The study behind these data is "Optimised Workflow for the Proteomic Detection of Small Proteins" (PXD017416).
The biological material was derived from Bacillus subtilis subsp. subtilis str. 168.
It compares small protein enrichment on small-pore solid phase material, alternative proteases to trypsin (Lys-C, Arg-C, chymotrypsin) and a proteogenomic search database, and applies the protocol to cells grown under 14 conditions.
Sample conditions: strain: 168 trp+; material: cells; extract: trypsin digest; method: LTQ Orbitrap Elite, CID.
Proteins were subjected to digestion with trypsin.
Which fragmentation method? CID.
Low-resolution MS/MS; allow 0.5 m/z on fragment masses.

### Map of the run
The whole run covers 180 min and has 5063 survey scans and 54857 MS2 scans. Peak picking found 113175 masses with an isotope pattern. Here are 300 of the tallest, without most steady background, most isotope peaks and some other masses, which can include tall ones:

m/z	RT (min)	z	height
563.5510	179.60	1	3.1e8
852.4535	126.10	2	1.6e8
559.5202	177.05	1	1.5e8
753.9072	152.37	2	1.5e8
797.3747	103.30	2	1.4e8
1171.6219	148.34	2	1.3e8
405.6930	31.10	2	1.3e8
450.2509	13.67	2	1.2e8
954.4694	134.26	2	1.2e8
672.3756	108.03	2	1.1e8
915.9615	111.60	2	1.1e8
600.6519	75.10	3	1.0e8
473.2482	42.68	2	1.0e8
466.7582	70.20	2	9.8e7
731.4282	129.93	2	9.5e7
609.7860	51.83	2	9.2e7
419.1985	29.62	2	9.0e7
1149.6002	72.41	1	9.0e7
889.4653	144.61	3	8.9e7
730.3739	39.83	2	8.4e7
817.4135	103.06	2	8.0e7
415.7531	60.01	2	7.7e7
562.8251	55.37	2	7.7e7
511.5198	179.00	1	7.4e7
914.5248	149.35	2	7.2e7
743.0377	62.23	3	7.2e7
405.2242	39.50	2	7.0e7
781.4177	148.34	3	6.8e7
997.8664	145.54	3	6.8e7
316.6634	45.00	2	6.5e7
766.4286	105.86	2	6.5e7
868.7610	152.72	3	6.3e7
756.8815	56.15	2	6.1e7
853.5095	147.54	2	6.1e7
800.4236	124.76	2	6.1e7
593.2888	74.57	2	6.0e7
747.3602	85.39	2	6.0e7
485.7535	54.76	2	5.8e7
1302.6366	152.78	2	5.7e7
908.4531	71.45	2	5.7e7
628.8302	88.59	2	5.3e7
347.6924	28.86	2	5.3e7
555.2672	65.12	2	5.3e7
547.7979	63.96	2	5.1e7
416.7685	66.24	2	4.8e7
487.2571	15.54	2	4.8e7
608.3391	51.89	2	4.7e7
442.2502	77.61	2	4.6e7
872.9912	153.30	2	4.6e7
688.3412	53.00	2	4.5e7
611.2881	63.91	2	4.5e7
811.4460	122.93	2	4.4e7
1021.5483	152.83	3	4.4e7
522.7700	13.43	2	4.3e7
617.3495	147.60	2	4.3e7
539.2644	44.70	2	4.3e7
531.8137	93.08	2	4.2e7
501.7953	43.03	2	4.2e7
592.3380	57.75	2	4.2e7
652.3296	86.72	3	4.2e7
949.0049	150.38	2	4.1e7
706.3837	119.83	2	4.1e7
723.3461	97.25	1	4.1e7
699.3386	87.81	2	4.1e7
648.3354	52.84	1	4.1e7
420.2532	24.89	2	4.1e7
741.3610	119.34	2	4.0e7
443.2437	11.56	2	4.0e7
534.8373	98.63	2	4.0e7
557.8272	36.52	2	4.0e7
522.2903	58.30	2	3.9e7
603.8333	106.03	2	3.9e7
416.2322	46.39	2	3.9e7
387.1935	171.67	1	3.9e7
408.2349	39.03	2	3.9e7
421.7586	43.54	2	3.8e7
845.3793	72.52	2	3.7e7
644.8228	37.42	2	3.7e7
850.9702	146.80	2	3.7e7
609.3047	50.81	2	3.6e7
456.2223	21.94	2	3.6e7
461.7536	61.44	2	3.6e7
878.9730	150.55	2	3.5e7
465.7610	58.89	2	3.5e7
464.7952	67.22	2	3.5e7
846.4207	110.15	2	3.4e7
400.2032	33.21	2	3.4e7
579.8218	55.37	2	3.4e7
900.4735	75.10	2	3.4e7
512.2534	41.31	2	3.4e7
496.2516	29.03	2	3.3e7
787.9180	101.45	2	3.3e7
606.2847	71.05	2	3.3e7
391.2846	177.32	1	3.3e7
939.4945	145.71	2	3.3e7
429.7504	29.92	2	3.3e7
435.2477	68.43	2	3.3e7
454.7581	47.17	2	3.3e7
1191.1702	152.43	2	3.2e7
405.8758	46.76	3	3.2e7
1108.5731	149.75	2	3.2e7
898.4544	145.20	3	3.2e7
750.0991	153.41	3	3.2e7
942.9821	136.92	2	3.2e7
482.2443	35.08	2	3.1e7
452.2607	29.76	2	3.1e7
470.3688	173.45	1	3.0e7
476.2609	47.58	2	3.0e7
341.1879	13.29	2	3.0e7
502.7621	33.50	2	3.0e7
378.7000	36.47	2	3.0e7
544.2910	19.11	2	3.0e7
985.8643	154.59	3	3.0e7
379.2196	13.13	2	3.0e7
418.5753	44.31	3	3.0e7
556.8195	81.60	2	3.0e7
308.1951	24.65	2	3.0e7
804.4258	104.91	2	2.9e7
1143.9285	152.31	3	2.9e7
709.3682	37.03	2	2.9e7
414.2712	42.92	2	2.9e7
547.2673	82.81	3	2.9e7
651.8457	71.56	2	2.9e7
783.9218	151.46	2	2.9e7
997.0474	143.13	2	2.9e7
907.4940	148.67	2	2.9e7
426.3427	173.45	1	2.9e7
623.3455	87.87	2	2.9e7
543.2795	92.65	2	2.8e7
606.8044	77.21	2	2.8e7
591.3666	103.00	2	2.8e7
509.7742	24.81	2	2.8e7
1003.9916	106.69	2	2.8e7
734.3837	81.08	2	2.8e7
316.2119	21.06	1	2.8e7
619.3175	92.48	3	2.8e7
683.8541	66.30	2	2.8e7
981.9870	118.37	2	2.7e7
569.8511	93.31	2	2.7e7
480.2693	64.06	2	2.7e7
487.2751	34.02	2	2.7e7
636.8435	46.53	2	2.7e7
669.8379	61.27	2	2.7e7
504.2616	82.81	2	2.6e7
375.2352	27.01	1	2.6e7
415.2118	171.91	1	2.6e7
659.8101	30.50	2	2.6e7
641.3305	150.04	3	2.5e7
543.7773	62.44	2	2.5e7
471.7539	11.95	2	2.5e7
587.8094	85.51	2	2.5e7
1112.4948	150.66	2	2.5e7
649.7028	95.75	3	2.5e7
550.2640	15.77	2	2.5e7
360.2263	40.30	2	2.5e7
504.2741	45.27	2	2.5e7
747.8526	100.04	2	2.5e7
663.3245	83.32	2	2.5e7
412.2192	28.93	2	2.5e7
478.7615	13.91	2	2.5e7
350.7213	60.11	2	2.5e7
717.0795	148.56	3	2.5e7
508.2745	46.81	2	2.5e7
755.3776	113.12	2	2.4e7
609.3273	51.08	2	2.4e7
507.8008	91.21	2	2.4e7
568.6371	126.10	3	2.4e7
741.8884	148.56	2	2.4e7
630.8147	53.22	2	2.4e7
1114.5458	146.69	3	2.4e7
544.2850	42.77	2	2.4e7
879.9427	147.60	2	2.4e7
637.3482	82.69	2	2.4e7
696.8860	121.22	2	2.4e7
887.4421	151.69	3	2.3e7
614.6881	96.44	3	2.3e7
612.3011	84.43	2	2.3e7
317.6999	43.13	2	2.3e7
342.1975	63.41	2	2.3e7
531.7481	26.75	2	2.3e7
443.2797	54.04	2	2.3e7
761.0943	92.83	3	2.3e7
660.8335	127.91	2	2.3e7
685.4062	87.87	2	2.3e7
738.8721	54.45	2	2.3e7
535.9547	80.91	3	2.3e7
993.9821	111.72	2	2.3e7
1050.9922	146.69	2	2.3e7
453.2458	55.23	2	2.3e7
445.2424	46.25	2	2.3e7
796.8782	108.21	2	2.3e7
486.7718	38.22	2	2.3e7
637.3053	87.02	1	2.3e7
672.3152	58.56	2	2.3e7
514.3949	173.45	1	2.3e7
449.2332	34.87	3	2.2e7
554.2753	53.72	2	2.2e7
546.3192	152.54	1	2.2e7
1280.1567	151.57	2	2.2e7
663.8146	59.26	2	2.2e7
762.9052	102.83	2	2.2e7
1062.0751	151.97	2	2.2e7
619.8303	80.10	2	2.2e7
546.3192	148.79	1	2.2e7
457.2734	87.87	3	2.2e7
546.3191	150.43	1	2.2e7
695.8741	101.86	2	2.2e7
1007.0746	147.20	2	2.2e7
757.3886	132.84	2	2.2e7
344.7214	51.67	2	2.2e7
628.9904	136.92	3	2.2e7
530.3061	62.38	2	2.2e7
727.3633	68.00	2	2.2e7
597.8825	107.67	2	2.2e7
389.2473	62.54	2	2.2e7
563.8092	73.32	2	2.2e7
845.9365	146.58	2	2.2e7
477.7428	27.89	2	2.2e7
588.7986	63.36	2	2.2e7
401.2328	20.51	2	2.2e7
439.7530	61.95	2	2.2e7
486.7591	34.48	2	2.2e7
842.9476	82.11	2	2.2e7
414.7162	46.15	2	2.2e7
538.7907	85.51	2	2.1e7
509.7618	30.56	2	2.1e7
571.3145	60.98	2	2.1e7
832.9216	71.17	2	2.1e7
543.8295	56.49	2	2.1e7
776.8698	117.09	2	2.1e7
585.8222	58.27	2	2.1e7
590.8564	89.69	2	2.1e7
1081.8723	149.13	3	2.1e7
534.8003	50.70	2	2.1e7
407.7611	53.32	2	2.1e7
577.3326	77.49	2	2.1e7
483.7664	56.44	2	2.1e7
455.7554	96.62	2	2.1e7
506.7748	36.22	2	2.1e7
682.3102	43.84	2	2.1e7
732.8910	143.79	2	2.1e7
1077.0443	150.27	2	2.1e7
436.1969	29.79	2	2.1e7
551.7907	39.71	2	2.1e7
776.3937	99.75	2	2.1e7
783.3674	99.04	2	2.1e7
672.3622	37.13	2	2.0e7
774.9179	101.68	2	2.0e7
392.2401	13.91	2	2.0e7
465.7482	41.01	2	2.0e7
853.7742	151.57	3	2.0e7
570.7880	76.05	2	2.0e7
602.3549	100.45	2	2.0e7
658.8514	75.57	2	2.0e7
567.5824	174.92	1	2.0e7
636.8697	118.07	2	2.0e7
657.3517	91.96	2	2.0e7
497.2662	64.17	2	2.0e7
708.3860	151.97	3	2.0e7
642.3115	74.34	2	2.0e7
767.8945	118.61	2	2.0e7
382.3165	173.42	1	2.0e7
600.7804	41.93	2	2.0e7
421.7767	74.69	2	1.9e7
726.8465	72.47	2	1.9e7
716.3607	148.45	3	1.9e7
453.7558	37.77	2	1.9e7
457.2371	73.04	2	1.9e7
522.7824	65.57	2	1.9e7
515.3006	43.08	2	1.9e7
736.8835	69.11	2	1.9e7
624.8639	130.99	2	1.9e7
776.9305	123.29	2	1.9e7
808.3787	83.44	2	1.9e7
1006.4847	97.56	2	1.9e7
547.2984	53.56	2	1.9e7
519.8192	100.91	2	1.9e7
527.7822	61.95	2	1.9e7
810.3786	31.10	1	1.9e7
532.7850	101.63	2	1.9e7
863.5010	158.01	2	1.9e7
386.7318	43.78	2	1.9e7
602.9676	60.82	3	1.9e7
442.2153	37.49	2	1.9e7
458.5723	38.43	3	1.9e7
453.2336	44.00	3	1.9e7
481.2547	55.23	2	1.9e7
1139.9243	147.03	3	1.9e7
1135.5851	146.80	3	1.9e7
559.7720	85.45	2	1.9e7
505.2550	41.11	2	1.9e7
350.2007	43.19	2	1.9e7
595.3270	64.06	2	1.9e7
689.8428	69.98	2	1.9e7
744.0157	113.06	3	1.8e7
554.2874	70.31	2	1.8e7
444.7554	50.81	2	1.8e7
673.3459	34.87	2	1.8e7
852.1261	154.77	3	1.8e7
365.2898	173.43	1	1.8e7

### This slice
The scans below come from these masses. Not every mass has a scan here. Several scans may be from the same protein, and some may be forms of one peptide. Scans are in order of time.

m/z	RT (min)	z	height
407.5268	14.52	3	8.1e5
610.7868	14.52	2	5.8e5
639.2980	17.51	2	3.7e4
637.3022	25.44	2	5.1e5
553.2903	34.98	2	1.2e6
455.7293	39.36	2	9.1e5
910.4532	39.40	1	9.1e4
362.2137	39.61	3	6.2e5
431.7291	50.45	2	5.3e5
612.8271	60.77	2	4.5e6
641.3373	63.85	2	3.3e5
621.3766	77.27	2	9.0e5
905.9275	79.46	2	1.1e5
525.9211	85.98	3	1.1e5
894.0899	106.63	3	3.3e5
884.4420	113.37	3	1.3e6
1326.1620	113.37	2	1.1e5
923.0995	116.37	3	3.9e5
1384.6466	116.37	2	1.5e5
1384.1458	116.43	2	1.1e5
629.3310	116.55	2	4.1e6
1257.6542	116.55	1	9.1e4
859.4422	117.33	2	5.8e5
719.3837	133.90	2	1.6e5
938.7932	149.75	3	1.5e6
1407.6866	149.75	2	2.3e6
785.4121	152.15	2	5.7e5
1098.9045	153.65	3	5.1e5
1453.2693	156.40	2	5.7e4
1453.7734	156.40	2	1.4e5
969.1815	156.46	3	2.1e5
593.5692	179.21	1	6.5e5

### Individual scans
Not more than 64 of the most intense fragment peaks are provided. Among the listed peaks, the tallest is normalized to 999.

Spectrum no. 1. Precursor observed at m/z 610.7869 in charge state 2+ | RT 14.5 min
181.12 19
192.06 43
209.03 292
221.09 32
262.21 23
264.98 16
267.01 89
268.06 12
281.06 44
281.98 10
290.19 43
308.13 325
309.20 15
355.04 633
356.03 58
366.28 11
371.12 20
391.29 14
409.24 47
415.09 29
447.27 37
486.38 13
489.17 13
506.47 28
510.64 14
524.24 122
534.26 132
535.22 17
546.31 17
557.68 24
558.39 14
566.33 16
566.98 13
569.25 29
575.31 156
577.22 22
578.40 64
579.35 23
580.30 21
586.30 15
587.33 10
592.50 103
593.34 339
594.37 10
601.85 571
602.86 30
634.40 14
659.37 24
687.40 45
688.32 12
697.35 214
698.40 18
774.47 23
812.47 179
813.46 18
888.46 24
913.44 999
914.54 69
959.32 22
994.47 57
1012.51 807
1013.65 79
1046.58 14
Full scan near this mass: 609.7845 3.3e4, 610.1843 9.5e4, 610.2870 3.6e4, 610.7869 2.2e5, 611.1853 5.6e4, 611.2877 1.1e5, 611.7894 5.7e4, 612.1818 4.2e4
Peaks accounted for:
262.21 → y2 +SR
447.27 → y4 +NA
534.26 → y5 +S
697.35 → y6 +Y
812.47 → y7 +D
913.44 → y8 +T
1012.51 → y9 +V
575.31 → y10^2 +H
209.03 → b2 +AH
308.13 → b3 +V
409.24 → b4 +T
524.24 → b5 +D
687.40 → b6 +Y
774.47 → b7 +S
888.46 → b8 +N
959.32 → b9 +A
994.47 → y9-H2O
192.06 → b2-NH3
290.19 → b3-H2O
659.37 → a6
601.85 → precursor-H2O^2
535.22 → y5 M+1
688.32 → b6 M+1
698.40 → y6 M+1
813.46 → y7 M+1
914.54 → y8 M+1
1013.65 → y9 M+1
Putative peptide: AHVTDYSNASR (0.99)
From: Glycerol kinase (glpK, P18157)

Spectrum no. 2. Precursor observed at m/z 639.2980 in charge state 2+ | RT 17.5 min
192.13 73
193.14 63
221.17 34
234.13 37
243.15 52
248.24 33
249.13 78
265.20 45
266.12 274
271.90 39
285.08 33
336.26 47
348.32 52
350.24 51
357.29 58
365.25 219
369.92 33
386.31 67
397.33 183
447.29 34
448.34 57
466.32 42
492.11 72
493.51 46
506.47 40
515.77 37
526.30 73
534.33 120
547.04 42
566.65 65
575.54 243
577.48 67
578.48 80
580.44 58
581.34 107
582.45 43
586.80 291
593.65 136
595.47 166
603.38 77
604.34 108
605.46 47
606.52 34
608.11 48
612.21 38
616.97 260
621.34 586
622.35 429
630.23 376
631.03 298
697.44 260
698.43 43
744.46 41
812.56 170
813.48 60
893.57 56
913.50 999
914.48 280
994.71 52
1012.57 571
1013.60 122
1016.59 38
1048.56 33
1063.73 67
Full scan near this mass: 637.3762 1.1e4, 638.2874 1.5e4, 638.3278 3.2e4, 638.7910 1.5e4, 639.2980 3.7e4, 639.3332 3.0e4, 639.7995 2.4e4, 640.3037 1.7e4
Peaks accounted for:
447.29 → y4
534.33 → y5 +S
697.44 → y6 +Y
812.56 → y7 +D
913.50 → y8 +T
1012.57 → y9 +V
575.54 → y10^2 +H
266.12 → b2 +[+57.0215]-AH
365.25 → b3 +V
466.32 → b4 +T
581.34 → b5 +D
744.46 → b6 +Y
1016.59 → b9 +SNA
248.24 → b2-H2O
448.34 → b4-H2O
630.23 → precursor-H2O^2
582.45 → b5 M+1
698.43 → y6 M+1
914.48 → y8 M+1
1013.60 → y9 M+1
Putative peptide: [+57.0215]-AHVTDYSNASR (0.35); AH[+57.0215]VTDYSNASR (0.30)
From: Glycerol kinase (glpK, P18157), if the peptide is right

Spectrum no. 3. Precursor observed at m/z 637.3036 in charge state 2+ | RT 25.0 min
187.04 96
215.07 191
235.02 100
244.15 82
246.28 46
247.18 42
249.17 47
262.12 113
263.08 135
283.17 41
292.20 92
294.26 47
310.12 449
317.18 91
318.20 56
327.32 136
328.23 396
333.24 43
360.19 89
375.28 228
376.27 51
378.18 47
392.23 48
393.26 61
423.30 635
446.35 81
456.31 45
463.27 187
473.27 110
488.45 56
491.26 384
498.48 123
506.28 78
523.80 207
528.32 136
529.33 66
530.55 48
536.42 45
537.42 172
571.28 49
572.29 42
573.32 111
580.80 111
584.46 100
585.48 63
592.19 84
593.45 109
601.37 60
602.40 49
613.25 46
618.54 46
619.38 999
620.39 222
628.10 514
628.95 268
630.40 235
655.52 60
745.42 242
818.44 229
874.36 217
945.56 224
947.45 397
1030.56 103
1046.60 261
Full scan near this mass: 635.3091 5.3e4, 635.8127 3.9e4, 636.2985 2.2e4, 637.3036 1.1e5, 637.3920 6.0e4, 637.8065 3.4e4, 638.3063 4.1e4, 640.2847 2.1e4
Peaks accounted for:
244.15 → y2 +PK
328.23 → y5^2 +C[+57.0215]NH
818.44 → y6 +Y
947.45 → y7 +E
1046.60 → y8 +V
523.80 → y8^2
327.32 → b3 +NLV
456.31 → b4 +E
619.38 → b5 +Y
1030.56 → b8 +C[+57.0215]NH
601.37 → b5-H2O
628.10 → precursor-H2O^2
620.39 → b5 M+1
Putative peptide: NLVEYC[+57.0215]NHPK (0.95)
From: Intracellular exo-alpha-(1->5)-L-arabinofuranosidase 1 (abfA, P94531)

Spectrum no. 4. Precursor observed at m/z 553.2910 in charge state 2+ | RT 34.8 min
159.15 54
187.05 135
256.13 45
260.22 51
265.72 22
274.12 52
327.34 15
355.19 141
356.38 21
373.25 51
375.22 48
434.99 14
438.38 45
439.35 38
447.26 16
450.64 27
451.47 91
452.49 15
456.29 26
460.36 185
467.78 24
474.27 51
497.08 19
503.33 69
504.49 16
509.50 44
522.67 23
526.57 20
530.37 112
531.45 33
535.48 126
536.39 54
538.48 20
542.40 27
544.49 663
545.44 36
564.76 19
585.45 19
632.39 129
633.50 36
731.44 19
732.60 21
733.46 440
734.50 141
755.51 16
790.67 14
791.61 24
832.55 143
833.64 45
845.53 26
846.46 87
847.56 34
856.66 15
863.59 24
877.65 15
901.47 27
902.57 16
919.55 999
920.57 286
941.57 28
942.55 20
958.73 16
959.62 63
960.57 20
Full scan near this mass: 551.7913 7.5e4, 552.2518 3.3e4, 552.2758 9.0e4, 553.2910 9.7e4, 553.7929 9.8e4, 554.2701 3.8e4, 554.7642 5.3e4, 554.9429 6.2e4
Peaks accounted for:
260.22 → y2 +IK
375.22 → y3 +D
503.33 → y4 +Q
632.39 → y5 +E
733.46 → y6 +T
832.55 → y7 +V
919.55 → y8 +S
460.36 → y8^2
187.05 → b2 +SV
274.12 → b3 +S
373.25 → b4 +V
474.27 → b5 +T
731.44 → b7 +EQ
846.46 → b8 +D
959.62 → b9 +I
901.47 → y8-H2O
451.47 → y8-H2O^2
256.13 → b3-H2O
355.19 → b4-H2O
456.29 → b5-H2O
941.57 → b9-H2O
159.15 → a2
544.49 → precursor-H2O^2
356.38 → b4-H2O M+1
504.49 → y4 M+1
633.50 → y5 M+1
734.50 → y6 M+1
833.64 → y7 M+1
847.56 → b8 M+1
920.57 → y8 M+1
960.57 → b9 M+1
Putative peptide: SVSVTEQDIK (0.99)
From: PTS system fructose-specific EIIB component (levE, P26380)

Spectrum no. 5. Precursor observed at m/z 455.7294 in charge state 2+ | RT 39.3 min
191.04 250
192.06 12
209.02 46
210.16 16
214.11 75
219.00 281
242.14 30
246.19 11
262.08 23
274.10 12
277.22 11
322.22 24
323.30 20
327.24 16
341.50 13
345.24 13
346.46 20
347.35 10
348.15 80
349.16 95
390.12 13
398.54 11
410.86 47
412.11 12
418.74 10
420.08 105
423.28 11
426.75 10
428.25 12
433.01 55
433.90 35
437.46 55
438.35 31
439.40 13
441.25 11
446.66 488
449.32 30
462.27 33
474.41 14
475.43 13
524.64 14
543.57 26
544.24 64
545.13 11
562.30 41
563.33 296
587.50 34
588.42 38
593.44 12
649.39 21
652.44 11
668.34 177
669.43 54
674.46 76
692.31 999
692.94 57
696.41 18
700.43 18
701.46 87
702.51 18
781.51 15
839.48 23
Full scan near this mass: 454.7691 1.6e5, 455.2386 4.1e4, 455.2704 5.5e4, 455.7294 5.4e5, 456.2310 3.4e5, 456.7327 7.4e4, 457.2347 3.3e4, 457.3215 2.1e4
Peaks accounted for:
262.08 → y2 +DK
349.16 → y3 +S
462.27 → y4 +L
563.33 → y5 +T
692.31 → y6 +E
839.48 → y7 +F
420.08 → y7^2
219.00 → b2 +AF
348.15 → b3 +E
449.32 → b4 +T
562.30 → b5 +L
649.39 → b6 +S
674.46 → y6-H2O
544.24 → b5-H2O
191.04 → a2
446.66 → precursor-H2O^2
545.13 → b5-H2O M+1
Putative peptide: AFETLSDK (0.99)
From: PTS system fructose-specific EIIB component (levE, P26380)

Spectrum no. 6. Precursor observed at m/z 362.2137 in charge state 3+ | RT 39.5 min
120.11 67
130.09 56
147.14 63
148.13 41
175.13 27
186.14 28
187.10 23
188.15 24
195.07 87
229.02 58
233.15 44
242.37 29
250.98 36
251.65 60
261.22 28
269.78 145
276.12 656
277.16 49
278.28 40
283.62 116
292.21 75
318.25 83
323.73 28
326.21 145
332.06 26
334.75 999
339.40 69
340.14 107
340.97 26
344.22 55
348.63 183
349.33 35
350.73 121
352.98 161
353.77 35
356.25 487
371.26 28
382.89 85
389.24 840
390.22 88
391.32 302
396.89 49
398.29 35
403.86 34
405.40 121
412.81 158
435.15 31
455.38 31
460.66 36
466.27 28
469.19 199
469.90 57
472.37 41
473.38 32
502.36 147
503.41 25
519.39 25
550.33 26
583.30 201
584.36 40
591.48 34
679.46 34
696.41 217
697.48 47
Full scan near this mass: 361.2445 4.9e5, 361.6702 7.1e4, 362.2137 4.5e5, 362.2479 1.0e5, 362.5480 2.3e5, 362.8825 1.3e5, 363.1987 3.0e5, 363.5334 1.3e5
Peaks accounted for:
175.13 → y1 +R
276.12 → y2 +T
389.24 → y3 +L
195.07 → y3^2
502.36 → y4 +I
251.65 → y4^2
344.22 → y6^2 +GQ
412.81 → y7^2 +H
469.19 → y8^2 +I
261.22 → b2 +FI
398.29 → b3 +H
583.30 → b5 +GQ
292.21 → b5^2
696.41 → b6 +I
348.63 → b6^2
405.40 → b7^2 +L
371.26 → y3-H2O
233.15 → a2
283.62 → b5-NH3^2 or b5-H2O^2
340.14 → b6-NH3^2 or b6-H2O^2
356.25 → precursor-H2O^3
390.22 → y3 M+1
503.41 → y4 M+1
584.36 → b5 M+1
697.48 → b6 M+1
Putative peptide: FIHGQILTR (0.99)
From: PTS system fructose-specific EIIB component (levE, P26380)

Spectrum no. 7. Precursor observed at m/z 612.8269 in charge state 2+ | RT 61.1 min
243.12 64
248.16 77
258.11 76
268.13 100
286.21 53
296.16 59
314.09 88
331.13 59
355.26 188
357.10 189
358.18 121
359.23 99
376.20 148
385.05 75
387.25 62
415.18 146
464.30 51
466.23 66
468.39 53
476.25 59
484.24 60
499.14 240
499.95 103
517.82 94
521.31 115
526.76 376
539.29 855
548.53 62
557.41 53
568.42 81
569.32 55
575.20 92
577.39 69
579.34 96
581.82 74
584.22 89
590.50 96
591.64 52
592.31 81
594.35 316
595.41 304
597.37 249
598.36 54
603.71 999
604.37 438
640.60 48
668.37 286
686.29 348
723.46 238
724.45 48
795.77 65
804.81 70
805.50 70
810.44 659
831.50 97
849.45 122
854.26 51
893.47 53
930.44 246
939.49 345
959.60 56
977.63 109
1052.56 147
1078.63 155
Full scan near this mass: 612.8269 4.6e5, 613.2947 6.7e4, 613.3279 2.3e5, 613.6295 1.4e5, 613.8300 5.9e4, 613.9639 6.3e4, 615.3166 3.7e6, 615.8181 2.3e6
Peaks accounted for:
248.16 → y2 +TK
376.20 → y3 +Q
539.29 → y4 +Y
723.46 → y6 +LA
810.44 → y7 +S
939.49 → y8 +E
1052.56 → y9 +L
526.76 → y9^2
577.39 → y10^2 +T
286.21 → b3 +ATL
415.18 → b4 +E
686.29 → b7 +SLA
849.45 → b8 +Y
977.63 → b9 +Q
1078.63 → b10 +T
521.31 → y4-H2O
592.31 → y5-H2O
517.82 → y9-H2O^2
568.42 → y10-H2O^2
268.13 → b3-H2O
484.24 → b5-H2O
597.37 → b6-H2O
668.37 → b7-H2O
831.50 → b8-H2O
959.60 → b9-H2O
258.11 → a3
387.25 → a4
603.71 → precursor-H2O^2
724.45 → y6 M+1
Putative peptide: ATLESLAYQTK (0.99)
From: Glycerol kinase (glpK, P18157)

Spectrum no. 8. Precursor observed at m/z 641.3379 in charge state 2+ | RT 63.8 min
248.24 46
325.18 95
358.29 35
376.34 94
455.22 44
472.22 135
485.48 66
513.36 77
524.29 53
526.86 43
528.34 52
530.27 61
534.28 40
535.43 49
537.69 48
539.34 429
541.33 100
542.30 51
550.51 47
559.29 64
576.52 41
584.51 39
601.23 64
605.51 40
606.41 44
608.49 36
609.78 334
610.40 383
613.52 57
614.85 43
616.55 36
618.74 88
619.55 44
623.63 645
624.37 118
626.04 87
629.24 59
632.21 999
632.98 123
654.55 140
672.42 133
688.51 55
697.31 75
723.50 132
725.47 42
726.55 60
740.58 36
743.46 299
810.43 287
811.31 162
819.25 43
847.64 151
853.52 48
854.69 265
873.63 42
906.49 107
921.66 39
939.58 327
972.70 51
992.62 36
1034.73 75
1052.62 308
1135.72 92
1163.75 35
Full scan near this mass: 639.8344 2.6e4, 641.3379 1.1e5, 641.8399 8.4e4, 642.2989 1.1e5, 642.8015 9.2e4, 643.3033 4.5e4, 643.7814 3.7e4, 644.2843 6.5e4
Compared with scan 7, this peptide measures about 57.02 Da heavier. Recurring here: that scan's y2, y3, y4, y6, y7, y8, y9 and y9^2. Shifted by that mass: scan 7's b4 to 472.22, b7 to 743.46, b8 to 906.49, b10 to 1135.72.
Peaks accounted for:
248.24 → y2 +TK
376.34 → y3 +Q
539.34 → y4 +Y
610.40 → y5 +A
723.50 → y6 +L
810.43 → y7 +S
939.58 → y8 +E
1052.62 → y9 +L
526.86 → y9^2
472.22 → b4
559.29 → b5 +S
672.42 → b6 +L
743.46 → b7 +A
906.49 → b8 +Y
1135.72 → b10 +QT
358.29 → y3-H2O
325.18 → b3-H2O
541.33 → b5-H2O
654.55 → b6-H2O
725.47 → b7-H2O
632.21 → precursor-H2O^2
811.31 → y7 M+1
Putative peptide: [+57.0215]-ATLESLAYQTK (0.65)
From: Glycerol kinase (glpK, P18157), if the peptide is right

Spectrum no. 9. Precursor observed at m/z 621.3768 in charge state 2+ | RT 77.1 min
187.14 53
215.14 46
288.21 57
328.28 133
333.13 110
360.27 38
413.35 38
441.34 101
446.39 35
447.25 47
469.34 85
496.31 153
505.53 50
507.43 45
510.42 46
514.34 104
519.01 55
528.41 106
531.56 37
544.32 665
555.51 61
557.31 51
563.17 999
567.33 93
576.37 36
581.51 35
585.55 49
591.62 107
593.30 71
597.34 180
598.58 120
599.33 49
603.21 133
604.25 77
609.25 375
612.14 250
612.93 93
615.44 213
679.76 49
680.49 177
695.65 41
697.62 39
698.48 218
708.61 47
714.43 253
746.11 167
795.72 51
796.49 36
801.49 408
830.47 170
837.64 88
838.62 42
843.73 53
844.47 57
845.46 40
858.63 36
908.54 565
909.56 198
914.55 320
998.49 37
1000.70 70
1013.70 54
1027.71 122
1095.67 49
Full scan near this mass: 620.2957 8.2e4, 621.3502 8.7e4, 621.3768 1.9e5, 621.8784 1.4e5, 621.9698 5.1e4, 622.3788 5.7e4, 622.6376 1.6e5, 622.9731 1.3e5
Peaks accounted for:
360.27 → y3 +NVK
447.25 → y4 +S
544.32 → y5 +P
615.44 → y6 +A
714.43 → y7 +V
801.49 → y8 +S
914.55 → y9 +L
1027.71 → y10 +I
514.34 → y10^2
215.14 → b2 +TL
328.28 → b3 +I
441.34 → b4 +L
528.41 → b5 +S
698.48 → b7 +VA
1095.67 → b11
597.34 → y6-H2O
510.42 → b5-H2O
680.49 → b7-H2O
187.14 → a2
413.35 → a4
Putative peptide: TLILSVAPSNVK (0.99)
From: PTS system fructose-specific EIIB component (levE, P26380)

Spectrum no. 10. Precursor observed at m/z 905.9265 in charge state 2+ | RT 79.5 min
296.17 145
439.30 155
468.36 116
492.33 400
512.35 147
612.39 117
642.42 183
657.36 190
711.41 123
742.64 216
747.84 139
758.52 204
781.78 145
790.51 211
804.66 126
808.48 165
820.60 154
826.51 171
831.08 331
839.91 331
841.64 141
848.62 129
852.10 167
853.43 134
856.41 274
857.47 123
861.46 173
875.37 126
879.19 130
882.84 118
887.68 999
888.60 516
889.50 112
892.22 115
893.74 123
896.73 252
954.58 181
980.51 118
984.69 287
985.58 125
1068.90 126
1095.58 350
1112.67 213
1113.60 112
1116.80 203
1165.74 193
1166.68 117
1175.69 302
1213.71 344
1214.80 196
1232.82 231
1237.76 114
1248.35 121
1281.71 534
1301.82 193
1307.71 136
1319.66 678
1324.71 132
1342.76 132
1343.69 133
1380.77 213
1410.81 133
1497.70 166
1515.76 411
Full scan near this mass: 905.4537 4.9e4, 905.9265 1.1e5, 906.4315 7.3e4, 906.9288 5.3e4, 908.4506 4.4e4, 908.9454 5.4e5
Peaks accounted for:
296.17 → y2 +YN
492.33 → y4 +PV
980.51 → y9
1095.58 → y10 +D
1281.71 → y11 +W
1380.77 → y12 +V
841.64 → y15^2 +TTV
1175.69 → b10
1232.82 → b11 +G
1319.66 → b12 +S
1515.76 → b14 +PV
839.91 → b15^2 +Y
512.35 → b5-H2O
1301.82 → b12-H2O
1497.70 → b14-H2O
Putative peptide: ETTVVWDKDTGSPVYN (0.99)
From: Glycerol kinase (glpK, P18157)

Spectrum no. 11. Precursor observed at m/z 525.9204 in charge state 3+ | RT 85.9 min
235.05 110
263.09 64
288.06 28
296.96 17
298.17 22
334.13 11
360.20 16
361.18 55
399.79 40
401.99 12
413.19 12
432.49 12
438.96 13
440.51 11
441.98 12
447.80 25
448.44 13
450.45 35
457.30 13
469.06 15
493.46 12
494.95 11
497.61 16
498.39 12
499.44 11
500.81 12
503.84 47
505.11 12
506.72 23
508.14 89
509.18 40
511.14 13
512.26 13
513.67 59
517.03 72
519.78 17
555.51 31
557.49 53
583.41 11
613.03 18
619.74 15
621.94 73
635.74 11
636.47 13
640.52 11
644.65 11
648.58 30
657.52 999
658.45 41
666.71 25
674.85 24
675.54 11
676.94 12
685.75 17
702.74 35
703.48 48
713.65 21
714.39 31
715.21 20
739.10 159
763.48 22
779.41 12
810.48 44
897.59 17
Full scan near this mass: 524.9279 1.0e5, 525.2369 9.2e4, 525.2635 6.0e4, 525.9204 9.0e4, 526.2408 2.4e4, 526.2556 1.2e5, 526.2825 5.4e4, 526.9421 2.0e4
Peaks accounted for:
399.79 → y6^2
506.72 → y8^2 +VD
557.49 → y9^2 +T
621.94 → y10^2 +E
657.52 → y11^2 +A
739.10 → y12^2 +Y
263.09 → b2 +VY
235.05 → a2
Putative peptide: VYAETVDYHFFGK (0.99)
From: Glycerol kinase (glpK, P18157)

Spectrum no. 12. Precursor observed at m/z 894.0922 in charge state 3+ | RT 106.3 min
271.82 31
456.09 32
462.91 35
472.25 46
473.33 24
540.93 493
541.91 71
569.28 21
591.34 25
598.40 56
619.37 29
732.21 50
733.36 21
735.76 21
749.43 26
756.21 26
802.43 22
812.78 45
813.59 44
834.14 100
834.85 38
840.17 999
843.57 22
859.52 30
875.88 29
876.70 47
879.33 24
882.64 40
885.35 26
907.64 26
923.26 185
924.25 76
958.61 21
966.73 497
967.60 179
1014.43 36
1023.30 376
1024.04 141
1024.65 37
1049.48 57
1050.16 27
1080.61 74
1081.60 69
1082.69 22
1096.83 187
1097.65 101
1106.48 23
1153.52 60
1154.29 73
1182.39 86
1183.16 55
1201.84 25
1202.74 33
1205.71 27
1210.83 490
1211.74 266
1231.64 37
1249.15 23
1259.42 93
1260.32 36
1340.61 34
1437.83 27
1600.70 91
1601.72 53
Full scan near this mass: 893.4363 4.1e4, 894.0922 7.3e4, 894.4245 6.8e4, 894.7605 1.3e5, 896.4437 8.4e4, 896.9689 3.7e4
Peaks accounted for:
1080.61 → y10
540.93 → y10^2
598.40 → y11^2 +D
812.78 → y14^2 +NWE
923.26 → y16^2 +GY
966.73 → y17^2 +S
1096.83 → y19^2 +FL
1182.39 → y21^2 +GN
1210.83 → y22^2 +G
1259.42 → y23^2 +P
840.17 → y23^3
749.43 → b7
1600.70 → b14
732.21 → b7-NH3
834.14 → y23-NH3^3 or y23-H2O^3
1023.30 → y9 or y18^2
733.36 → b7-NH3 M+1
1601.72 → b14 M+1
Putative peptide: YPGGNFLSGYNWEDGVGPVENRPR (0.99)
From: Intracellular exo-alpha-(1->5)-L-arabinofuranosidase 1 (abfA, P94531)

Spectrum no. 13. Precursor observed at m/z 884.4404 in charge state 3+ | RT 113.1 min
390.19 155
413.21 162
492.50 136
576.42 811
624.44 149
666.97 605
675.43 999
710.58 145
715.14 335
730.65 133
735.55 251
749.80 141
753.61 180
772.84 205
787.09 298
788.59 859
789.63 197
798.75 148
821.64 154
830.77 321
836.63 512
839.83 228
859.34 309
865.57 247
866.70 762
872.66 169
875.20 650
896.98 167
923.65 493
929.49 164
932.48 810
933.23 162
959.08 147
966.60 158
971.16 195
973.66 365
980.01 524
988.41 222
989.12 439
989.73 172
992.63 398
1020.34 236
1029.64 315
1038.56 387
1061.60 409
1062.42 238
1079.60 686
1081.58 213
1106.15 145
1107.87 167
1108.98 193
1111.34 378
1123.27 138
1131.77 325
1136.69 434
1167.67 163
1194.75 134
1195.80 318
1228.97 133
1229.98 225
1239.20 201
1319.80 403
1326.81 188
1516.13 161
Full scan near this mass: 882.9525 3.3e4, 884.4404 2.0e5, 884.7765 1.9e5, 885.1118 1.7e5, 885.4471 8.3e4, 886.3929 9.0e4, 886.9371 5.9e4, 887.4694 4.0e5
Peaks accounted for:
390.19 → y3 +QSR
576.42 → y4 +W
675.43 → y5 +V
788.59 → y6 +I
973.66 → y8 +NA
1136.69 → y9 +Y
666.97 → y11^2 +PV
710.58 → y12^2 +S
1061.60 → y18^2
1111.34 → y19^2 +V
1319.80 → b12
896.98 → b16^2
932.48 → b17^2 +A
989.12 → b18^2 +I
1038.56 → b19^2 +V
1131.77 → b20^2 +W
1195.80 → b21^2 +Q
1239.20 → b22^2 +S
923.65 → b17-H2O^2
1029.64 → b19-H2O^2
Putative peptide: ETTVVWDKDTGSPVYNAIVWQSR (0.99)
From: Glycerol kinase (glpK, P18157)

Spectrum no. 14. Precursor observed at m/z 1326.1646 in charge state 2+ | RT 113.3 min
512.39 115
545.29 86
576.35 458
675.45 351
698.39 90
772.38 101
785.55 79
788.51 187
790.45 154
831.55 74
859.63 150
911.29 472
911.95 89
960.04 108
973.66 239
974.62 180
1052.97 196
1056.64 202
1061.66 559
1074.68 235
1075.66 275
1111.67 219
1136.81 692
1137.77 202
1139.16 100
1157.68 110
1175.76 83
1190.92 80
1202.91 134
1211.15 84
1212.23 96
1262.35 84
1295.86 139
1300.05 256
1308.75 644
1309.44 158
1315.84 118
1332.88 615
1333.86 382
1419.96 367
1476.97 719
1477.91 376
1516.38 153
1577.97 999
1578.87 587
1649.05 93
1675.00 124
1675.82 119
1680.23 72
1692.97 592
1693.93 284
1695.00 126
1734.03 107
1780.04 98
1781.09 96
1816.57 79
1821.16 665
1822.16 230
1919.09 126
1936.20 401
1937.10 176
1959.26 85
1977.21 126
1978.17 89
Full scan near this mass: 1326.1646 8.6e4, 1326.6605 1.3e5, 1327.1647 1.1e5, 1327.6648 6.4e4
The same neutral mass as scan 13, in a different charge state and at about the same time. The peaks in common include that scan's y4, y5, y6, y8, y9 and y18^2.
Peaks accounted for:
576.35 → y4
675.45 → y5 +V
788.51 → y6 +I
859.63 → y7 +A
973.66 → y8 +N
1136.81 → y9 +Y
1332.88 → y11 +PV
1419.96 → y12 +S
1476.97 → y13 +G
1577.97 → y14 +T
1692.97 → y15 +D
1821.16 → y16 +K
911.29 → y16^2
1936.20 → y17 +D
1061.66 → y18^2 +W
1211.15 → y21^2 +TVV
831.55 → b7
1074.68 → b9 +KD
1175.76 → b10 +T
1977.21 → b18
1315.84 → y11-NH3
1675.00 → y15-H2O
1919.09 → y17-NH3
512.39 → b5-H2O
698.39 → b6-H2O
1056.64 → b9-H2O
1157.68 → b10-H2O
974.62 → y8 M+1
1137.77 → y9 M+1
1333.86 → y11 M+1
1477.91 → y13 M+1
1578.87 → y14 M+1
1675.82 → y15-H2O M+1
1693.93 → y15 M+1
1822.16 → y16 M+1
1937.10 → y17 M+1
1978.17 → b18 M+1
Putative peptide: ETTVVWDKDTGSPVYNAIVWQSR (0.99)
From: Glycerol kinase (glpK, P18157)

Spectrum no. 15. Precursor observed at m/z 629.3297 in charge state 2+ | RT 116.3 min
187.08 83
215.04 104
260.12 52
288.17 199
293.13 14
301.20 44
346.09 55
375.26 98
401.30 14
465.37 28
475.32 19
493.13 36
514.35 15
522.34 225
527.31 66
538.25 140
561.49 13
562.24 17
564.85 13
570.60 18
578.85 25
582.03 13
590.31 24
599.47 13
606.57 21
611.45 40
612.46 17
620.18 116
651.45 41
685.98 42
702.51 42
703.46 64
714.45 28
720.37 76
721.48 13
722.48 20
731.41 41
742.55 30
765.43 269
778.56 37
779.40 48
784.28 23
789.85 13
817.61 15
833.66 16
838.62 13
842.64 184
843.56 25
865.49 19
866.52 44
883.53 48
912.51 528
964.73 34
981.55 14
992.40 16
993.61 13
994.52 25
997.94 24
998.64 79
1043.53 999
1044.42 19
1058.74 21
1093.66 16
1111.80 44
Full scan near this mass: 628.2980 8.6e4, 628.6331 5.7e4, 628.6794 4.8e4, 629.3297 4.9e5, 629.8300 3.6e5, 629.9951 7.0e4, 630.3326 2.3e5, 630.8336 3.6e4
Peaks accounted for:
260.12 → y2 +LK
375.26 → y3 +D
538.25 → y4 +Y
651.45 → y5 +I
765.43 → y6 +N
912.51 → y7 +F
1043.53 → y8 +M
522.34 → y8^2
578.85 → y9^2 +L
215.04 → b2 +TL
346.09 → b3 +M
493.13 → b4 +F
720.37 → b6 +NI
883.53 → b7 +Y
998.64 → b8 +D
590.31 → b5-NH3
702.51 → b6-H2O
703.46 → b6-NH3
866.52 → b7-NH3
187.08 → a2
465.37 → a4
620.18 → precursor-H2O^2
721.48 → b6 M+1
1044.42 → y8 M+1
Putative peptide: TLMFNIYDLK (0.99)
From: Glycerol kinase (glpK, P18157)

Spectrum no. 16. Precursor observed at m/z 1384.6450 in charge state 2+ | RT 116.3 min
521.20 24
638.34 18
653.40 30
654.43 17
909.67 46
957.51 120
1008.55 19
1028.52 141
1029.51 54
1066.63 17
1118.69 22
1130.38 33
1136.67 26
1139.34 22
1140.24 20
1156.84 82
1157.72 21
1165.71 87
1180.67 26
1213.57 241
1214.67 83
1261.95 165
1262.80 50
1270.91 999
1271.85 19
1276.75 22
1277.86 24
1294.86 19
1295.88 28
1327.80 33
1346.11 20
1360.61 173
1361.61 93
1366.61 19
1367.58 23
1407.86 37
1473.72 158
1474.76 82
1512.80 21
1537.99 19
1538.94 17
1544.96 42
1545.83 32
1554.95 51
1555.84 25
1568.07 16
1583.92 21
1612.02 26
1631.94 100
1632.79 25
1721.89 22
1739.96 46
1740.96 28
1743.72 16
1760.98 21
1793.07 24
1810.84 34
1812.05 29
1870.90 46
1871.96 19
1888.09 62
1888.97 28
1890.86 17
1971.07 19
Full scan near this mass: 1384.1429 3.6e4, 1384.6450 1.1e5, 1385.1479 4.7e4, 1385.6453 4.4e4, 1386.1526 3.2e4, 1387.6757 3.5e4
Peaks accounted for:
957.51 → y8
1028.52 → y9 +A
1213.57 → y11 +GQ
1360.61 → y12 +F
1473.72 → y13 +L
1631.94 → y15 +SA
1888.09 → y17 +QQ
1165.71 → y23^2
1270.91 → y25^2 +PI
1136.67 → b12
1407.86 → b15 +SAL
1554.95 → b16 +F
1612.02 → b17 +G
1739.96 → b18 +Q
1971.07 → b20 +AC[+57.0215]
1870.90 → y17-NH3
1261.95 → y25-H2O^2
1118.69 → b12-H2O
1276.75 → b14-H2O
1277.86 → b14-NH3
1721.89 → b18-H2O
1793.07 → b19-H2O
1583.92 → a17
1156.84 → y23-H2O^2 or y10
1029.51 → y9 M+1
1214.67 → y11 M+1
1361.61 → y12 M+1
1474.76 → y13 M+1
1555.84 → b16 M+1
1632.79 → y15 M+1
1740.96 → b18 M+1
1871.96 → y17-NH3 M+1
1888.97 → y17 M+1
Putative peptide: NIPIAGAAGDQQSALFGQAC[+57.0215]FEEGMGK picked at isotope +1 (0.98)
From: Glycerol kinase (glpK, P18157)

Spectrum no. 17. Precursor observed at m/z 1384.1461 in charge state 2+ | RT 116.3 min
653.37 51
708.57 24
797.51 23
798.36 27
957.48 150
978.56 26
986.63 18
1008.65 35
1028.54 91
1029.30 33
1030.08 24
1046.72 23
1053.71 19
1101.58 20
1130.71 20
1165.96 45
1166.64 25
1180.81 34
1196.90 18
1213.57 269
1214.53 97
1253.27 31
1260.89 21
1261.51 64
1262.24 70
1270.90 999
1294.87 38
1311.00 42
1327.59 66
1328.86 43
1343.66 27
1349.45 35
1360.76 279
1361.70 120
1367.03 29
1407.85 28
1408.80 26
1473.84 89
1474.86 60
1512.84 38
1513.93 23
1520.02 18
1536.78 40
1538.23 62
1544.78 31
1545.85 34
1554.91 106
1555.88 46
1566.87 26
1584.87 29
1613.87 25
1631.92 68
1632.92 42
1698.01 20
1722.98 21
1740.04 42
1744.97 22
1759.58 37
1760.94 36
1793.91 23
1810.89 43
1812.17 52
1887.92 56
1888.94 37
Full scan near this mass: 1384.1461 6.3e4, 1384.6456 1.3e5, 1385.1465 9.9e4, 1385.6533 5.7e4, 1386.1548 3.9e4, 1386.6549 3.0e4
Peaks accounted for:
797.51 → y7
957.48 → y8 +C[+57.0215]
1028.54 → y9 +A
1213.57 → y11 +GQ
1360.76 → y12 +F
1473.84 → y13 +L
1544.78 → y14 +A
1631.92 → y15 +S
1887.92 → y17 +QQ
1270.90 → y25^2
708.57 → b8
1008.65 → b11 +GDQ
1294.87 → b14 +QSA
1407.85 → b15 +L
1554.91 → b16 +F
1740.04 → b18 +GQ
1810.89 → b19 +A
1343.66 → y12-NH3
1613.87 → y15-H2O
1722.98 → b18-NH3
1793.91 → b19-NH3
1214.53 → y11 M+1
1361.70 → y12 M+1
1408.80 → b15 M+1
1474.86 → y13 M+1
1545.85 → y14 M+1
1555.88 → b16 M+1
1632.92 → y15 M+1
1888.94 → y17 M+1
Putative peptide: NIPIAGAAGDQQSALFGQAC[+57.0215]FEEGMGK (0.99)
From: Glycerol kinase (glpK, P18157)

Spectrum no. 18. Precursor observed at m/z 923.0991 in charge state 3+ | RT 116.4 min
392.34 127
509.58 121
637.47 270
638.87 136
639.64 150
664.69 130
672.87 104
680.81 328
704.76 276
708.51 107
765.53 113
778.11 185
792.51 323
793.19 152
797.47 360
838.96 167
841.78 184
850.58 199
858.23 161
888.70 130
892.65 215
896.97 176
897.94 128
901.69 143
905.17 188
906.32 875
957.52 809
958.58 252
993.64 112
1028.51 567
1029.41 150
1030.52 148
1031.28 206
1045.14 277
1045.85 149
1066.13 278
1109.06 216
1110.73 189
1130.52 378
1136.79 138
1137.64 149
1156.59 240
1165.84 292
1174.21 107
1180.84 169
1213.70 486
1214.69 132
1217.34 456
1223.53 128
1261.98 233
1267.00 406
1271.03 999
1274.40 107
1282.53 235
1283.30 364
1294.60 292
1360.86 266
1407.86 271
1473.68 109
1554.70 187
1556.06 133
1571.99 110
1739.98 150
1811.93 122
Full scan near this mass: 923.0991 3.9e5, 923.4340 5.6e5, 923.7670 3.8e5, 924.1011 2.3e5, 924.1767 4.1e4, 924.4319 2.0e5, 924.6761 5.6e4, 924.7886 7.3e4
The same neutral mass as scan 17, at another charge and at about the same time. Shared peaks include scan 17's b15, b18, y7, y8, y9, y11, y13 and y25^2.
Peaks accounted for:
392.34 → y4
797.47 → y7 +FEE
957.52 → y8 +C[+57.0215]
1028.51 → y9 +A
1156.59 → y10 +Q
1213.70 → y11 +G
680.81 → y12^2 +F
1473.68 → y13 +L
1066.13 → y20^2
1165.84 → y23^2 +AGA
1271.03 → y25^2 +PI
637.47 → b7
708.51 → b8 +A
765.53 → b9 +G
1136.79 → b12 +DQQ
1294.60 → b14 +SA
1407.86 → b15 +L
704.76 → b15^2
778.11 → b16^2 +F
1739.98 → b18 +GQ
906.32 → b19^2 +A
1217.34 → b24^2
958.58 → y8 M+1
1029.41 → y9 M+1
1214.69 → y11 M+1
Putative peptide: NIPIAGAAGDQQSALFGQAC[+57.0215]FEEGMGK (0.99)
From: Glycerol kinase (glpK, P18157)

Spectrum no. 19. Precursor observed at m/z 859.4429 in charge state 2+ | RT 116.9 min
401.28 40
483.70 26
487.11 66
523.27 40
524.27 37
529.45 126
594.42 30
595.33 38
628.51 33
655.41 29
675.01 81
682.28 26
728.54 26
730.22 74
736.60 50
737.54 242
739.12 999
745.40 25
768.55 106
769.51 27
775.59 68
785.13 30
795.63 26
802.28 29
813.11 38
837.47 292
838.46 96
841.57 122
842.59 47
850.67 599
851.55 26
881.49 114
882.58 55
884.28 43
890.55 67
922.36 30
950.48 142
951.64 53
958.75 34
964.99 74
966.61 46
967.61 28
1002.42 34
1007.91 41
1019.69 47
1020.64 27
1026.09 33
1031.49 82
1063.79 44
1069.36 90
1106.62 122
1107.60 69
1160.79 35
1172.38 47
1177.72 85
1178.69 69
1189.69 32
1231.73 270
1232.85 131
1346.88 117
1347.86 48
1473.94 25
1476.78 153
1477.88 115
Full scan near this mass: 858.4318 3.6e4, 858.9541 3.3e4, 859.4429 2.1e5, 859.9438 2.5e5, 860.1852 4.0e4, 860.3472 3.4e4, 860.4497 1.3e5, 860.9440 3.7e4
Peaks accounted for:
401.28 → y3 +ILR
529.45 → y4 +Q
628.51 → y5 +V
775.59 → y6 +F
890.55 → y7 +D
1019.69 → y8 +E
1106.62 → y9 +S
1177.72 → y10 +A
1476.78 → y13 +PSD
739.12 → y13^2
795.63 → y14^2 +L
1189.69 → b11
523.27 → b5-H2O
594.42 → b6-H2O
595.33 → b6-NH3
850.67 → precursor-H2O^2
1020.64 → y8 M+1
1107.60 → y9 M+1
1178.69 → y10 M+1
1477.88 → y13 M+1
Putative peptide: QLPSDASEDFVQILR (0.99)
From: PTS system fructose-specific EIIB component (levE, P26380)

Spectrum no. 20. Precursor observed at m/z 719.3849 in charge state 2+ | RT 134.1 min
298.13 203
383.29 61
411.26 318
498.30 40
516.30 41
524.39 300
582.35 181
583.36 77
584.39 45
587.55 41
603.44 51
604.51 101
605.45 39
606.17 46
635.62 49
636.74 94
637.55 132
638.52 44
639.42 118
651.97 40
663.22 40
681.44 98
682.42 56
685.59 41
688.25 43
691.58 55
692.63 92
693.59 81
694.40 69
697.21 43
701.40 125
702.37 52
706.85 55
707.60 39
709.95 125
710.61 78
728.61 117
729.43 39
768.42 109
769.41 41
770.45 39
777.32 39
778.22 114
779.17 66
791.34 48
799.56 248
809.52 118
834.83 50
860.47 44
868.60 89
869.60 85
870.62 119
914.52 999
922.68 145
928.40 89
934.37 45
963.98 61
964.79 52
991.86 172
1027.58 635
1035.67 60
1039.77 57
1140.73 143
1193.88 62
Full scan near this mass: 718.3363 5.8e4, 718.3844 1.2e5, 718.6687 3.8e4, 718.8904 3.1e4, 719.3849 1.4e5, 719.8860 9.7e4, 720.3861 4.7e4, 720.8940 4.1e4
Peaks accounted for:
799.56 → y7
914.52 → y8 +D
1027.58 → y9 +I
1140.73 → y10 +L
298.13 → b3 +[+26.0157]-TGL
411.26 → b4 +L
524.39 → b5 +I
639.42 → b6 +D
383.29 → a4
710.61 → precursor-H2O^2
Putative peptide: [+26.0157]-TGLLIDPYFSGTK (0.40)
From: Glycerol kinase (glpK, P18157), if the peptide is right

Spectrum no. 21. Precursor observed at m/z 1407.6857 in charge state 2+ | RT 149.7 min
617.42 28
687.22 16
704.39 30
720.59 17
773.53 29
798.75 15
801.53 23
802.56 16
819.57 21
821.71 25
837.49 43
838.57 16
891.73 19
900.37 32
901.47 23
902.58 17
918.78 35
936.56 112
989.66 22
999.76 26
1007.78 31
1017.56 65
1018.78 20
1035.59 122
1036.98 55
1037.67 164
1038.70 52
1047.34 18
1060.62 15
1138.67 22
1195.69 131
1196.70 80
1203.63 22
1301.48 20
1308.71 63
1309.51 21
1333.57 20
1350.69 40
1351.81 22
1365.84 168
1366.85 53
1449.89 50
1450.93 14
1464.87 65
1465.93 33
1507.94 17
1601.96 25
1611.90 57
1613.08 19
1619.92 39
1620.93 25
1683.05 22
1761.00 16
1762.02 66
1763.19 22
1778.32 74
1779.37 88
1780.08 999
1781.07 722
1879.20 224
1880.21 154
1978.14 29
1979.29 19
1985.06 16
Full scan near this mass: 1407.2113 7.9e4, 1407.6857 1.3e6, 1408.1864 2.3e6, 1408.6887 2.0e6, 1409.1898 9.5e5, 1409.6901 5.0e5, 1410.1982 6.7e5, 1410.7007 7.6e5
Peaks accounted for:
1037.67 → y8
1138.67 → y9 +T
1195.69 → y10 +G
1308.71 → y11 +L
1365.84 → y12 +G
1464.87 → y13 +V
1611.90 → y14 +F
1683.05 → y15 +A
1780.08 → y16 +P
1879.20 → y17 +V
1978.14 → y18 +V
989.66 → y18^2
837.49 → b8
936.56 → b9 +V
1035.59 → b10 +V
1203.63 → b12 +PA
1350.69 → b13 +F
1449.89 → b14 +V
1619.92 → b16 +GL
1762.02 → y16-H2O
819.57 → b8-H2O
1017.56 → b10-H2O
1601.96 → b16-H2O
1007.78 → a10
838.57 → b8 M+1
1038.70 → y8 M+1
1196.70 → y10 M+1
1351.81 → b13 M+1
1366.85 → y12 M+1
1450.93 → b14 M+1
1465.93 → y13 M+1
1613.08 → y14 M+1
1620.93 → b16 M+1
1763.19 → y16-H2O M+1
1781.07 → y16 M+1
1880.21 → y17 M+1
1979.29 → y18 M+1
Putative peptide: VDSTDGVYVVPAFVGLGTPYWDSDVR (0.90)
From: Glycerol kinase (glpK, P18157)

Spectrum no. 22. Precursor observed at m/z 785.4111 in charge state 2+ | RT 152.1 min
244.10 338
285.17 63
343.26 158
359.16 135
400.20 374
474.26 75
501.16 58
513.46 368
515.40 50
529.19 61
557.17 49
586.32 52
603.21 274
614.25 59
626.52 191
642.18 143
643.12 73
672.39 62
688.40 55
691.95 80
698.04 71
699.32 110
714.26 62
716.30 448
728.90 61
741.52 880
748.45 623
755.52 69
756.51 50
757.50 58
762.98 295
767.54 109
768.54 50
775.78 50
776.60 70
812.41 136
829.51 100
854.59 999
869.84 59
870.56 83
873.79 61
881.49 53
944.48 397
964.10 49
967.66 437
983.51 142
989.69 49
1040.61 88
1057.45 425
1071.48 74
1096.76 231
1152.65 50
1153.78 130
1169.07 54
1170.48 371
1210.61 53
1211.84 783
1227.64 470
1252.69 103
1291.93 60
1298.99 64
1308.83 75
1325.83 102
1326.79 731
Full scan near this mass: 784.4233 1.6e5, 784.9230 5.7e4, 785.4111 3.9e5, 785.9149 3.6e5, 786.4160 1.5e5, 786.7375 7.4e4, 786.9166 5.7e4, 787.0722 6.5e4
Peaks accounted for:
244.10 → y2 +PK
343.26 → y3 +V
400.20 → y4 +G
513.46 → y5 +L
626.52 → y6 +I
741.52 → y7 +D
854.59 → y8 +L
967.66 → y9 +L
1096.76 → y10 +E
1211.84 → y11 +D
359.16 → b2 +WD[+57.0215]
474.26 → b3 +D
603.21 → b4 +E
716.30 → b5 +L
829.51 → b6 +L
944.48 → b7 +D
1057.45 → b8 +I
1170.48 → b9 +L
1227.64 → b10 +G
1326.79 → b11 +V
699.32 → b5-NH3
812.41 → b6-NH3
1152.65 → b9-H2O
1210.61 → b10-NH3
1308.83 → b11-H2O
688.40 → a5
776.60 → precursor-H2O^2
Putative peptide: WD[+57.0215]DELLDILGVPK (0.40); [+57.0215]-WDDELLDILGVPK (0.30)
From: Glycerol kinase (glpK, P18157), if the peptide is right

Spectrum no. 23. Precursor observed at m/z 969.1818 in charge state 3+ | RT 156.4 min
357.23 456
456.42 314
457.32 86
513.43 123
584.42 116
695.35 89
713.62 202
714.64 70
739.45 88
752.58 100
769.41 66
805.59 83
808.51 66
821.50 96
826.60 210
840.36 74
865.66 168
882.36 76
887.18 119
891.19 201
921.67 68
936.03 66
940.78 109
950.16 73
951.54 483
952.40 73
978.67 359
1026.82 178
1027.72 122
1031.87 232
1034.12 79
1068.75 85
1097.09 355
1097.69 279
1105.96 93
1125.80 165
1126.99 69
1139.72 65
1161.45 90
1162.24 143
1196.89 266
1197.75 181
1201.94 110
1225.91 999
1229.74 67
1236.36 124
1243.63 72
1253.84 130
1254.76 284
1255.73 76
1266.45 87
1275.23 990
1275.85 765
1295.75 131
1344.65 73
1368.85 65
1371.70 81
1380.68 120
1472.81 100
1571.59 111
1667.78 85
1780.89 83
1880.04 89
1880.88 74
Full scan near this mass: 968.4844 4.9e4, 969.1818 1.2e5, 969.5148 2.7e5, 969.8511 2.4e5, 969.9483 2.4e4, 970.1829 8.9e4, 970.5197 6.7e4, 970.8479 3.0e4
Peaks accounted for:
357.23 → y3 +PIK
456.42 → y4 +V
513.43 → y5 +G
584.42 → y6 +A
713.62 → y7 +E
826.60 → y8 +I
1026.82 → y10 +SL
769.41 → y15^2
752.58 → b7
865.66 → b8 +L
978.67 → b9 +L
1254.76 → b11 +FE
1368.85 → b12 +N
1667.78 → b15 +PSD
1880.04 → b17 +IV
940.78 → b17^2
1097.09 → b20^2 +SLI
1225.91 → b23^2 +EAG
1275.23 → b24^2 +V
1380.68 → b26^2 +PI
808.51 → y8-H2O
921.67 → y9-H2O
1068.75 → y20-H2O^2
1031.87 → b19-H2O^2
1266.45 → b24-H2O^2
891.19 → y17^2 or b16^2
1125.80 → y11 or b10
1371.70 → y26^2 or b26-H2O^2
1780.89 → b16 or y17
457.32 → y4 M+1
714.64 → y7 M+1
1027.72 → y10 M+1
1255.73 → b11 M+1
1880.88 → b17 M+1
Putative peptide: YEGVTAMLLFENPSDIVSLIEAGVPIK (0.99)
From: PTS system fructose-specific EIIB component (levE, P26380)

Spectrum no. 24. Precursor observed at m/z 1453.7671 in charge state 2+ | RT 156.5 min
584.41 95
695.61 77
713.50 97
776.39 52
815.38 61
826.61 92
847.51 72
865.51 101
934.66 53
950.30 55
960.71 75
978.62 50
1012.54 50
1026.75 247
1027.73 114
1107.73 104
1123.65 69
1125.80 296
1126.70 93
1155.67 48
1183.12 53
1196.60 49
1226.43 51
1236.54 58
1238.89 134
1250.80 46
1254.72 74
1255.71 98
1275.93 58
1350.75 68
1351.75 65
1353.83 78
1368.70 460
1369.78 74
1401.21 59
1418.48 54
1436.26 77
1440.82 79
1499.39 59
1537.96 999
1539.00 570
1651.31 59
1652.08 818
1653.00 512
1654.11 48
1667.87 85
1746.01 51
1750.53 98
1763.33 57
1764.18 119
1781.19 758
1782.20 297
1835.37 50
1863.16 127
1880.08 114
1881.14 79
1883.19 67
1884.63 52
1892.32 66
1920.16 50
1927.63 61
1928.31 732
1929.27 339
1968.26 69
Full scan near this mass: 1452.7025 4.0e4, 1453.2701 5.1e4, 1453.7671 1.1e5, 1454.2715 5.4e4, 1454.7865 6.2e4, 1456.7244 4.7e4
Peaks accounted for:
584.41 → y6
713.50 → y7 +E
826.61 → y8 +I
1026.75 → y10 +SL
1125.80 → y11 +V
1238.89 → y12 +I
1353.83 → y13 +D
1440.82 → y14 +S
1537.96 → y15 +P
1652.08 → y16 +N
1781.19 → y17 +E
1928.31 → y18 +F
865.51 → b8
978.62 → b9 +L
1254.72 → b11 +FE
1368.70 → b12 +N
1667.87 → b15 +PSD
1880.08 → b17 +IV
695.61 → y7-H2O
847.51 → b8-H2O
960.71 → b9-H2O
1350.75 → b12-H2O
1107.73 → b10-H2O or y11-H2O
1027.73 → y10 M+1
1126.70 → y11 M+1
1369.78 → b12 M+1
1539.00 → y15 M+1
1653.00 → y16 M+1
1782.20 → y17 M+1
1881.14 → b17 M+1
1929.27 → y18 M+1
Putative peptide: YEGVTAMLLFENPSDIVSLIEAGVPIK picked at isotope +1 (0.98)
From: PTS system fructose-specific EIIB component (levE, P26380)

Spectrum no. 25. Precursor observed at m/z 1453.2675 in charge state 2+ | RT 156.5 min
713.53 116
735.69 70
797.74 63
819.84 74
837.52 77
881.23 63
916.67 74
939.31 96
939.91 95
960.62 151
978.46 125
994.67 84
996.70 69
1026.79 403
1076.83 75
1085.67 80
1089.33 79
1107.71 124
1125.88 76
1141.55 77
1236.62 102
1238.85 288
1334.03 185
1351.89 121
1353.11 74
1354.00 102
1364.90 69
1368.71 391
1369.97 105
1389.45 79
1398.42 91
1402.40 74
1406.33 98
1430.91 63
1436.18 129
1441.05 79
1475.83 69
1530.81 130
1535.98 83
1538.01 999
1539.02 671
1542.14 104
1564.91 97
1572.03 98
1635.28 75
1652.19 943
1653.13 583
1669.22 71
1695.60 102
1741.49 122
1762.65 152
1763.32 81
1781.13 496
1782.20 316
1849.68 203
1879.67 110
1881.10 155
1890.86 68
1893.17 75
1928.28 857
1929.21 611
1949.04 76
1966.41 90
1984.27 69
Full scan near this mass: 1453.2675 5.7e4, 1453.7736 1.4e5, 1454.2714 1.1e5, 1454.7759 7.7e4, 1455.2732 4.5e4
Same neutral mass as scan 23, at another charge and at about the same time. Shared peaks include scan 23's b9, b12, y7 and y10.
Peaks accounted for:
713.53 → y7
939.91 → y9 +LI
1026.79 → y10 +S
1238.85 → y12 +IV
1354.00 → y13 +D
1441.05 → y14 +S
1538.01 → y15 +P
1652.19 → y16 +N
1781.13 → y17 +E
1928.28 → y18 +F
978.46 → b9
1368.71 → b12 +FEN
960.62 → b9-H2O
1107.71 → b10-H2O
1236.62 → b11-H2O
1351.89 → b12-NH3
1949.04 → b18-H2O
837.52 → a8
1539.02 → y15 M+1
1653.13 → y16 M+1
1782.20 → y17 M+1
1929.21 → y18 M+1
Putative peptide: YEGVTAMLLFENPSDIVSLIEAGVPIK (0.90)
From: PTS system fructose-specific EIIB component (levE, P26380)

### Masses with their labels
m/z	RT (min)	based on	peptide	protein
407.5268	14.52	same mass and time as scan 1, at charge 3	AHVTDYSNASR	glpK
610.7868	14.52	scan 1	AHVTDYSNASR	glpK
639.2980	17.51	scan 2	[+57.0215]-AHVTDYSNASR (only a guess)	glpK, if the peptide is right
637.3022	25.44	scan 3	NLVEYC[+57.0215]NHPK	abfA
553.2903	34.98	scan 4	SVSVTEQDIK	levE
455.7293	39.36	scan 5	AFETLSDK	levE
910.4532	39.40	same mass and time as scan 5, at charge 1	AFETLSDK	levE
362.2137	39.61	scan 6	FIHGQILTR	levE
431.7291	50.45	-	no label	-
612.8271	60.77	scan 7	ATLESLAYQTK	glpK
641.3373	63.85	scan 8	[+57.0215]-ATLESLAYQTK (uncertain)	glpK, if the peptide is right
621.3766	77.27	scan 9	TLILSVAPSNVK	levE
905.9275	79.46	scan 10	ETTVVWDKDTGSPVYN	glpK
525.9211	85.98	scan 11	VYAETVDYHFFGK	glpK
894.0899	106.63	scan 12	YPGGNFLSGYNWEDGVGPVENRPR	abfA
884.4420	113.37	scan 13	ETTVVWDKDTGSPVYNAIVWQSR	glpK
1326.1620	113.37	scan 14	ETTVVWDKDTGSPVYNAIVWQSR	glpK
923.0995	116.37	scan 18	NIPIAGAAGDQQSALFGQAC[+57.0215]FEEGMGK	glpK
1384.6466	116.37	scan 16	NIPIAGAAGDQQSALFGQAC[+57.0215]FEEGMGK picked at isotope +1	glpK
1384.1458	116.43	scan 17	NIPIAGAAGDQQSALFGQAC[+57.0215]FEEGMGK	glpK
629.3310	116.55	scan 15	TLMFNIYDLK	glpK
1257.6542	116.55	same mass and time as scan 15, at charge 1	TLMFNIYDLK	glpK
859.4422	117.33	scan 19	QLPSDASEDFVQILR	levE
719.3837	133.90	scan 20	[+26.0157]-TGLLIDPYFSGTK (only a guess)	glpK, if the peptide is right
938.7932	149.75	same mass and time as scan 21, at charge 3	VDSTDGVYVVPAFVGLGTPYWDSDVR	glpK
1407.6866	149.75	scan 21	VDSTDGVYVVPAFVGLGTPYWDSDVR	glpK
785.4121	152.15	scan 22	WD[+57.0215]DELLDILGVPK (only a guess)	glpK, if the peptide is right
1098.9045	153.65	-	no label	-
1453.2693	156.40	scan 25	YEGVTAMLLFENPSDIVSLIEAGVPIK	levE
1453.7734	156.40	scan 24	YEGVTAMLLFENPSDIVSLIEAGVPIK picked at isotope +1	levE
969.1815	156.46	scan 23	YEGVTAMLLFENPSDIVSLIEAGVPIK	levE
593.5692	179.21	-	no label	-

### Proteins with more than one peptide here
- Scans 1, 7, 10, 11, 13, 14, 15, 16, 17, 18 and 21: 8 peptides of Glycerol kinase (glpK, P18157). These scans cover residues 83-105, 177-197, 222-261, 335-360 and 378-388 of its 496 residues. Scans 2, 8, 20 and 22 may belong here too.
- Scans 3 and 12: 2 peptides of Intracellular exo-alpha-(1->5)-L-arabinofuranosidase 1 (abfA, P94531). These scans cover residues 68-91 and 137-146 of its 500 residues.
- Scans 4, 5, 6, 9, 19, 23, 24 and 25: 6 peptides of PTS system fructose-specific EIIB component (levE, P26380). These scans cover residues 13-21, 46-57, 75-101, 120-137 and 145-159 of its 163 residues.